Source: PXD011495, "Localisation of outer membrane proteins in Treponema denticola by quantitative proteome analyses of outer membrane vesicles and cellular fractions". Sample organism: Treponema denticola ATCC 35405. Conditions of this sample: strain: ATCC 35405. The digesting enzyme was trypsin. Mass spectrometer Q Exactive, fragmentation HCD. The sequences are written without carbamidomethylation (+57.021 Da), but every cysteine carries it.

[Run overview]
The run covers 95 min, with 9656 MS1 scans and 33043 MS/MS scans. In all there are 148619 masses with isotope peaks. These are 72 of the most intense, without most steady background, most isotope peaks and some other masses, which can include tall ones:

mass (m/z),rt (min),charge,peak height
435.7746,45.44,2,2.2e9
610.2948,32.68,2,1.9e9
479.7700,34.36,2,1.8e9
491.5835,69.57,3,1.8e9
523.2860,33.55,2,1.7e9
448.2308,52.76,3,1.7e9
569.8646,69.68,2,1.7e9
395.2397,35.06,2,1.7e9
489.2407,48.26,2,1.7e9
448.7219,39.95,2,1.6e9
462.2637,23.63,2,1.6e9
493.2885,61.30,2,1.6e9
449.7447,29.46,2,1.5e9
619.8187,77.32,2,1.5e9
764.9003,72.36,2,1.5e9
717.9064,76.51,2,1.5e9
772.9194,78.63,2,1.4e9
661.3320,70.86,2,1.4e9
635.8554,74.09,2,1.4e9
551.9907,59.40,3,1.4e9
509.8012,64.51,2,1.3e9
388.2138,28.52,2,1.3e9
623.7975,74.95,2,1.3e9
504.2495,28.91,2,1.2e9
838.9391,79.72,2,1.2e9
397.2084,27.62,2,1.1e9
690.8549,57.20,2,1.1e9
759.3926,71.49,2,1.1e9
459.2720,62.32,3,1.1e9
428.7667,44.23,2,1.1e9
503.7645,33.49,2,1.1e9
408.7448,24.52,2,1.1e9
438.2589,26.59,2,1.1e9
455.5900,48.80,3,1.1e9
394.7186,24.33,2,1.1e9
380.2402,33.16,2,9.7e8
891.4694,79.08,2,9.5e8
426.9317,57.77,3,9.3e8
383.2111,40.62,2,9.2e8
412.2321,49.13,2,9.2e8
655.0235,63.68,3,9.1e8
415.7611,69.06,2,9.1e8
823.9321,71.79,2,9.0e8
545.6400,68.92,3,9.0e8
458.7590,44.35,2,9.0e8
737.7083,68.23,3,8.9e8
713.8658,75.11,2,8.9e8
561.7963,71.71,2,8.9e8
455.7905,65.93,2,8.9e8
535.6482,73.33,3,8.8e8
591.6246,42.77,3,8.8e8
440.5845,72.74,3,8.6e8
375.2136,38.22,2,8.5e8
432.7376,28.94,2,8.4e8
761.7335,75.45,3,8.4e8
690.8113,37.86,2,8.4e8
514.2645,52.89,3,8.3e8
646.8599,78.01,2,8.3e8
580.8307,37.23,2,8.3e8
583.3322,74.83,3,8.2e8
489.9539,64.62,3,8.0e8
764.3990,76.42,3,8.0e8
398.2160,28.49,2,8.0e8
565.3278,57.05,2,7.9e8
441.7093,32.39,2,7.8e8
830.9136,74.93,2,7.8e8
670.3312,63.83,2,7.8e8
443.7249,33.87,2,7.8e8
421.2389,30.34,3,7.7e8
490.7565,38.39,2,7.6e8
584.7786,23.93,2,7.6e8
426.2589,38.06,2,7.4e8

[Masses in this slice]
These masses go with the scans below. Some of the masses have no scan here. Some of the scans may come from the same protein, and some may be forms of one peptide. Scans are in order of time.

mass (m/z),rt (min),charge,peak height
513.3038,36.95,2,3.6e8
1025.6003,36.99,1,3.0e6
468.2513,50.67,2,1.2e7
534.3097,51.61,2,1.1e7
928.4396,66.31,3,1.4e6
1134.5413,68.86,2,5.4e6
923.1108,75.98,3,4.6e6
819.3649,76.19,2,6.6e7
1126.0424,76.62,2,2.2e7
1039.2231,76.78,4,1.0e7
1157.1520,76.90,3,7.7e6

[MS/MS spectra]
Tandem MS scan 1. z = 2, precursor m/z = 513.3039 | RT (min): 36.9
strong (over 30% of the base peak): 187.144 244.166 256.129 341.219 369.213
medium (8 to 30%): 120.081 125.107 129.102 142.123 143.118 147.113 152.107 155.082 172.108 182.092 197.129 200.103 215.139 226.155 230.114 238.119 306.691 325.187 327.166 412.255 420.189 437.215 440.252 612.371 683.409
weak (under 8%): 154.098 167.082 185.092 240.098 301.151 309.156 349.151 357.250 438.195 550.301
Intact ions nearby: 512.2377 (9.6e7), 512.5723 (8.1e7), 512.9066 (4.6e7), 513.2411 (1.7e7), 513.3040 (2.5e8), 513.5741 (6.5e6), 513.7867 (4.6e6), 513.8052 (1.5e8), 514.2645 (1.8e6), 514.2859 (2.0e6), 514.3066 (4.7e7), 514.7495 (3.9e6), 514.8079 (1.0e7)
Suggested sequence: LTQAPSAIPK (confident, 99%)
Source protein: Surface antigen, putative (TDE_2735, Q73J41)
Fragment matches: 147.11 y1 +K; 244.17 y2 +P; 357.25 y3 +I; 612.37 y6 +PSA; 306.69 y6^2+; 683.41 y7 +A; 215.14 b2 +LT; 129.10 y1-H2O; 226.16 y2-H2O; 197.13 b2-H2O; 325.19 b3-H2O; 187.14 a2; 238.12 int. APS-H2O; 256.13 int. APS; 301.15 int. TQA; 327.17 int. APSA; 369.21 int. PSAI

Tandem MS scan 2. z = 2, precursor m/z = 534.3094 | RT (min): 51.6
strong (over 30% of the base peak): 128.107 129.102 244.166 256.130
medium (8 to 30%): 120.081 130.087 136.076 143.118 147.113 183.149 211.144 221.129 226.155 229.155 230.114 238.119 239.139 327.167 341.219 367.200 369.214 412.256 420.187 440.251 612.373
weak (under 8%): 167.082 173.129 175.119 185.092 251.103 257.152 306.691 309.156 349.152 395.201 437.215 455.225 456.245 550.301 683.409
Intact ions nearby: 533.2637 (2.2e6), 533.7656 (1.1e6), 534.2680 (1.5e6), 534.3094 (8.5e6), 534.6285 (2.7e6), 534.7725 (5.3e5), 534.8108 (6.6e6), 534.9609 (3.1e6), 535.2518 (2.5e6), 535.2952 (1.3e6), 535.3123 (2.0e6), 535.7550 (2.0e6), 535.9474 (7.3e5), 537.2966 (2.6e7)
Against scan 1, this peptide measures about 42.01 Da heavier. Recurring here: that scan's y1, y2, y6, y6^2+ and y7. Moved by the same mass: that scan's b2 to 257.15.
Suggested sequence: (+42.01)-LTQAPSAIPK (fairly confident, 85%); alternatively something unlisted (doubtful, 15%)
Source protein: Surface antigen, putative (TDE_2735, Q73J41)
Fragment matches: 147.11 y1 +K; 244.17 y2 +P; 612.37 y6; 306.69 y6^2+; 683.41 y7 +A; 257.15 b2 +(+42.01)-LT; 456.25 b4 +QA; 129.10 y1-H2O; 130.09 y1-NH3; 226.16 y2-H2O; 239.14 b2-H2O; 367.20 b3-H2O; 128.11 a1; 229.16 a2; 167.08 int. PS-H2O; 183.15 int. IP-CO; 185.09 int. PS; 211.14 int. IP; 230.11 int. TQ; 238.12 int. APS-H2O; 256.13 int. APS; 327.17 int. APSA; 369.21 int. PSAI

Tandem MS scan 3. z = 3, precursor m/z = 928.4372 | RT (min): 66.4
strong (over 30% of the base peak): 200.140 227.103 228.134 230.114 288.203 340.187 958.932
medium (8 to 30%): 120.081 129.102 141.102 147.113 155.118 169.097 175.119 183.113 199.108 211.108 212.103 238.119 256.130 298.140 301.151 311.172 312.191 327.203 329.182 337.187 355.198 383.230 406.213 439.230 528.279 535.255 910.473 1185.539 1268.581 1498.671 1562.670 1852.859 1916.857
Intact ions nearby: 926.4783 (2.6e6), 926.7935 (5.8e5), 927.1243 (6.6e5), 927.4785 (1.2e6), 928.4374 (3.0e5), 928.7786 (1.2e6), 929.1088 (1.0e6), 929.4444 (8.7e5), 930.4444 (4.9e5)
Suggested sequence: NLTQAPEIPASVTEM(+15.99)TNCFKECVK (fairly confident, 90%)
Source protein: Surface antigen, putative (TDE_2735, Q73J41)
Fragment matches: 147.11 y1 +K; 406.21 y3 +CV; 535.26 y4 +E; 1185.54 y9; 1562.67 y12 +TEM(+15.99); 1916.86 y16; 958.93 y16^2+; 228.13 b2 +NL; 329.18 b3 +T; 528.28 b5 +QA; 129.10 y1-H2O; 1268.58 y10-CH4SO; 1498.67 y12-CH4SO; 1852.86 y16-CH4SO; 211.11 b2-NH3; 311.17 b3-H2O; 439.23 b4-H2O; 200.14 a2; 238.12 int. PAS-H2O; 256.13 int. PAS; 298.14 int. APE; 301.15 int. TQA; 340.19 int. PEI; 355.20 int. PASV; 120.08 F immonium

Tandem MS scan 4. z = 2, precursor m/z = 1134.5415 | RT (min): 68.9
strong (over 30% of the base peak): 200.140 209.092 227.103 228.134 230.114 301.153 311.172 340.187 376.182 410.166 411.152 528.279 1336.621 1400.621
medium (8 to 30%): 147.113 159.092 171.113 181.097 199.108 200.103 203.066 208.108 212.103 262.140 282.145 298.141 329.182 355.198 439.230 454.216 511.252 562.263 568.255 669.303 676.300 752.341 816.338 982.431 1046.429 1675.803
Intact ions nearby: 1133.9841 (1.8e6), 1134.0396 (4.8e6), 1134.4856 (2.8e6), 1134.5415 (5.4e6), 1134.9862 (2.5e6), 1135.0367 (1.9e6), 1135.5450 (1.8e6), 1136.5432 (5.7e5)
Suggested sequence: NLTQAPEIPASVTEM(+15.99)TNCFK picked at isotope +1 (confident, 99%)
Source protein: Surface antigen, putative (TDE_2735, Q73J41)
Fragment matches: 147.11 y1 +K; 454.22 y3 +CF; 568.26 y4 +N; 669.30 y5 +T; 816.34 y6 +M(+15.99); 1046.43 y8 +TE; 1400.62 y12; 228.13 b2 +NL; 329.18 b3 +T; 528.28 b5 +QA; 752.34 y6-CH4SO; 982.43 y8-CH4SO; 1336.62 y12-CH4SO; 1675.80 y15-CH4SO; 311.17 b3-H2O; 439.23 b4-H2O; 511.25 b5-NH3; 200.14 a2; 298.14 int. APE; 301.15 int. TQA; 340.19 int. PEI; 355.20 int. PASV

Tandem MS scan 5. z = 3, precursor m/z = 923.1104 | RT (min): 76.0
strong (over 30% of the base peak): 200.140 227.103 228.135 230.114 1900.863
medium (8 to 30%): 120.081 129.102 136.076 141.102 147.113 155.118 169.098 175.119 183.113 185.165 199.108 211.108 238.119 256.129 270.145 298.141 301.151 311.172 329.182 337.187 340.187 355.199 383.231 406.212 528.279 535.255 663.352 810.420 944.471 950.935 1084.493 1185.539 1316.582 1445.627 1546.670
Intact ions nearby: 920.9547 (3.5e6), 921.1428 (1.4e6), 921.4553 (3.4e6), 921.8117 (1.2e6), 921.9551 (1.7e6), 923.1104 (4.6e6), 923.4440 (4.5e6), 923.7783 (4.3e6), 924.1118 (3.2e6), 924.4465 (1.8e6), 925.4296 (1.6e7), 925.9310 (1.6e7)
Relative to scan 3, the neutral mass is about 15.98 Da lighter. Shared peaks include that scan's b2, b3, b5, y1, y3, y4 and y9. Shifted by that mass, divided by the ion's charge: that scan's y12 to 1546.67, y16 to 1900.86, y16^2+ to 950.94.
Suggested sequence: NLTQAPEIPASVTEMTNCFKECVK (confident, 99%)
Source protein: Surface antigen, putative (TDE_2735, Q73J41)
Fragment matches: 147.11 y1 +K; 406.21 y3 +CV; 535.26 y4 +E; 663.35 y5 +K; 810.42 y6 +F; 1084.49 y8 +NC; 1185.54 y9 +T; 1316.58 y10 +M; 1445.63 y11 +E; 1546.67 y12 +T; 1900.86 y16; 950.94 y16^2+; 228.14 b2 +NL; 329.18 b3 +T; 528.28 b5 +QA; 129.10 y1-H2O; 211.11 b2-NH3; 311.17 b3-H2O; 200.14 a2; 141.10 int. AP-CO; 169.10 int. AP; 199.11 int. PE-CO; 227.10 int. PE; 230.11 int. TQ; 238.12 int. PAS-H2O; 256.13 int. PAS; 298.14 int. APE; 301.15 int. TQA; 340.19 int. PEI; 355.20 int. PASV; 120.08 F immonium

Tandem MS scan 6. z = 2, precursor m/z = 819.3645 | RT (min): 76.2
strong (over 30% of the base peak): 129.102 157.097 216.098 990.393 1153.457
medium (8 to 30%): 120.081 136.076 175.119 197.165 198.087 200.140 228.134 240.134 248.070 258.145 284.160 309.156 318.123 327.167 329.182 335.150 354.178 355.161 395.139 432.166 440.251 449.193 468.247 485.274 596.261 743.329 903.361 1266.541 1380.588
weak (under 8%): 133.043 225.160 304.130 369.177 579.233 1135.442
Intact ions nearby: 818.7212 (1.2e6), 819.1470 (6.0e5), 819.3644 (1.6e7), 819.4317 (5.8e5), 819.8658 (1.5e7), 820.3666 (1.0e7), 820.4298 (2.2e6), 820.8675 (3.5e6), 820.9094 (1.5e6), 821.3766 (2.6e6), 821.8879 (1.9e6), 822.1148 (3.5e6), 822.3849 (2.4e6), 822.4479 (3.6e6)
Suggested sequence: GVTNLYSCFFNCR (confident, 99%)
Source protein: Surface antigen, putative (TDE_2735, Q73J41)
Fragment matches: 175.12 y1 +R; 335.15 y2 +C; 449.19 y3 +N; 596.26 y4 +F; 743.33 y5 +F; 903.36 y6 +C; 990.39 y7 +S; 1153.46 y8 +Y; 1266.54 y9 +L; 1380.59 y10 +N; 157.10 b2 +GV; 258.15 b3 +T; 485.27 b5 +NL; 318.12 y2-NH3; 432.17 y3-NH3; 579.23 y4-NH3; 1135.44 y8-H2O; 240.13 b3-H2O; 354.18 b4-H2O; 355.16 b4-NH3; 468.25 b5-NH3; 129.10 a2; 198.09 int. TN-H2O; 200.14 int. NL-CO; 216.10 int. TN; 228.13 int. NL; 248.07 int. SC; 329.18 int. TNL; 395.14 int. SCF; 120.08 F immonium; 133.04 C(cam) immonium; 136.08 Y immonium

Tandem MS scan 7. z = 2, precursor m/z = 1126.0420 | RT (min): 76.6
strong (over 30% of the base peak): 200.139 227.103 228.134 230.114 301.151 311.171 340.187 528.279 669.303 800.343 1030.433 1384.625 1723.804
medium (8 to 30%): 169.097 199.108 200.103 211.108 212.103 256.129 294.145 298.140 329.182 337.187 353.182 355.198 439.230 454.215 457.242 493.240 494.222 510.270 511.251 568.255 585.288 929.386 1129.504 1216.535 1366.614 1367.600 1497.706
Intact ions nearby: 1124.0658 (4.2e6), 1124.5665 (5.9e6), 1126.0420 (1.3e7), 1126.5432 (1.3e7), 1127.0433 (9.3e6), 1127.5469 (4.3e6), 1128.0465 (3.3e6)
Relative to scan 5, the neutral mass is about 516.24 Da lighter. Recurring here: that scan's b2, b3 and b5. Moved by the same mass: scan 5's y8 to 568.26 (y4 here), y9 to 669.30 (y5 here), y10 to 800.34 (y6 here), y11 to 929.39 (y7 here), y12 to 1030.43 (y8 here).
Suggested sequence: NLTQAPEIPASVTEMTNCFK (confident, 99%)
Source protein: Surface antigen, putative (TDE_2735, Q73J41)
Fragment matches: 454.22 y3 +CFK; 568.26 y4 +N; 669.30 y5 +T; 800.34 y6 +M; 929.39 y7 +E; 1030.43 y8 +T; 1129.50 y9 +V; 1216.54 y10 +S; 1384.63 y12 +PA; 1497.71 y13 +I; 1723.80 y15 +PE; 228.13 b2 +NL; 329.18 b3 +T; 457.24 b4 +Q; 528.28 b5 +A; 1366.61 y12-H2O; 1367.60 y12-NH3; 211.11 b2-NH3; 311.17 b3-H2O; 439.23 b4-H2O; 510.27 b5-H2O; 511.25 b5-NH3; 200.14 a2; 169.10 int. AP; 199.11 int. PE-CO; 200.10 int. QA; 212.10 int. TQ-H2O; 227.10 int. PE; 230.11 int. TQ; 256.13 int. PAS; 298.14 int. APE; 301.15 int. TQA; 340.19 int. PEI; 355.20 int. PASV; 585.29 int. PASVTE

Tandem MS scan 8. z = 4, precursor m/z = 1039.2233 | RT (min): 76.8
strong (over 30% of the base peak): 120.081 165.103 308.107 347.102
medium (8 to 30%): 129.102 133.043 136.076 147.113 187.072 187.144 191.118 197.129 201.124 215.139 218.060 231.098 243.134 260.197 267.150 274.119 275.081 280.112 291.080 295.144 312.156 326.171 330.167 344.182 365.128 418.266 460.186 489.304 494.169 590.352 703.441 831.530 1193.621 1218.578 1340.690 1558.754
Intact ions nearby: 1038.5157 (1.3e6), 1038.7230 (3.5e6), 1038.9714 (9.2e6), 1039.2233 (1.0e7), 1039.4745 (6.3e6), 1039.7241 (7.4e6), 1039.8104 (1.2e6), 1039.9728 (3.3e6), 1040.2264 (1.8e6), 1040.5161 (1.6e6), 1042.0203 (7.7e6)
Suggested sequence: FCGELTEVTLECNYGGEDDFKEAFFSCDKLTAGTIK picked at isotope +2 (fairly confident, 85%); alternatively something unlisted (doubtful, 15%)
Source protein: Surface antigen, putative (TDE_2735, Q73J41)
Fragment matches: 147.11 y1 +K; 260.20 y2 +I; 418.27 y4 +GT; 489.30 y5 +A; 590.35 y6 +T; 703.44 y7 +L; 831.53 y8 +K; 1193.62 y11 +SCD; 1340.69 y12 +F; 1218.58 y22^2+; 308.11 b2 +FC; 365.13 b3 +G; 494.17 b4 +E; 129.10 y1-H2O; 201.12 y4-NH3^2+; 280.11 a2; 187.07 int. GE; 187.14 int. LT-CO; 197.13 int. LT-H2O; 215.14 int. LT; 218.06 int. CG; 231.10 int. TE; 243.13 int. EL; 267.15 int. FF-CO; 275.08 int. CN; 295.14 int. FF; 312.16 int. TEV-H2O; 326.17 int. ELT-H2O; 330.17 int. TEV; 344.18 int. ELT; 347.10 int. CGE; 460.19 int. CGEL; 120.08 F immonium; 133.04 C(cam) immonium; 136.08 Y immonium

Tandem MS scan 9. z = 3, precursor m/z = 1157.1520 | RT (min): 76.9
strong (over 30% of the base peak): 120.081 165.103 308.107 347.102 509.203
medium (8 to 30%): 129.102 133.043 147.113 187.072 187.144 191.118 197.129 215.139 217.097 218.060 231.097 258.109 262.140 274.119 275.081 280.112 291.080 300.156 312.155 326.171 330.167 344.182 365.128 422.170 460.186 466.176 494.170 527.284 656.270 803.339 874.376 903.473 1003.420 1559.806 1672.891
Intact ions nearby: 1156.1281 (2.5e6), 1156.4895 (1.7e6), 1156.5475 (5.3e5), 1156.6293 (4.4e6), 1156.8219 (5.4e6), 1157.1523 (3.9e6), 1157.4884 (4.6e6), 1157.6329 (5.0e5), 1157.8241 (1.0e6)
Suggested sequence: FCGELTEVTLECNYGGEDDFKEAFFSCDK picked at isotope +2 (leaning, 65%); alternatively FCGELTEVTLECN(+0.98)YGGEDDFKEAFFSCDK picked at isotope +1 (doubtful, 25%)
Source protein: Surface antigen, putative (TDE_2735, Q73J41)
Fragment matches, assuming the first: 147.11 y1 +K; 262.14 y2 +D; 422.17 y3 +C; 509.20 y4 +S; 656.27 y5 +F; 803.34 y6 +F; 874.38 y7 +A; 1003.42 y8 +E; 308.11 b2 +FC; 365.13 b3 +G; 494.17 b4 +E; 129.10 y1-H2O; 280.11 a2; 466.18 a4; 187.07 int. GE; 187.14 int. LT-CO; 197.13 int. LT-H2O; 215.14 int. LT; 218.06 int. CG; 231.10 int. TE; 275.08 int. CN; 300.16 int. GEL; 312.16 int. TEV-H2O; 326.17 int. ELT-H2O; 330.17 int. TEV; 344.18 int. ELT; 347.10 int. CGE; 460.19 int. CGEL; 120.08 F immonium; 133.04 C(cam) immonium

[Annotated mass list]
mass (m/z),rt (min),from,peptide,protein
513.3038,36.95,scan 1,LTQAPSAIPK,"Surface antigen, putative (Q73J41)"
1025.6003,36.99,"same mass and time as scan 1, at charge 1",LTQAPSAIPK,"Surface antigen, putative (Q73J41)"
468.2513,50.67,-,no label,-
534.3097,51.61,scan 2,(+42.01)-LTQAPSAIPK,"Surface antigen, putative (Q73J41)"
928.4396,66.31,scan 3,NLTQAPEIPASVTEM(+15.99)TNCFKECVK,"Surface antigen, putative (Q73J41)"
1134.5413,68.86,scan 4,NLTQAPEIPASVTEM(+15.99)TNCFK picked at isotope +1,"Surface antigen, putative (Q73J41)"
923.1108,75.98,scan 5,NLTQAPEIPASVTEMTNCFKECVK,"Surface antigen, putative (Q73J41)"
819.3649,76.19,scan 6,GVTNLYSCFFNCR,"Surface antigen, putative (Q73J41)"
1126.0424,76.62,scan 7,NLTQAPEIPASVTEMTNCFK,"Surface antigen, putative (Q73J41)"
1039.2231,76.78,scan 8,FCGELTEVTLECNYGGEDDFKEAFFSCDKLTAGTIK picked at isotope +2,"Surface antigen, putative (Q73J41)"
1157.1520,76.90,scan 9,FCGELTEVTLECNYGGEDDFKEAFFSCDK picked at isotope +2 (uncertain),"Surface antigen, putative (Q73J41)"

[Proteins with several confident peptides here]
- Scans 1, 2, 3, 4, 5, 6, 7, 8 and 9: 6 peptides of Surface antigen, putative (TDE_2735, Q73J41). These scans cover residues 331-377 and 398-433 of its 460 residues.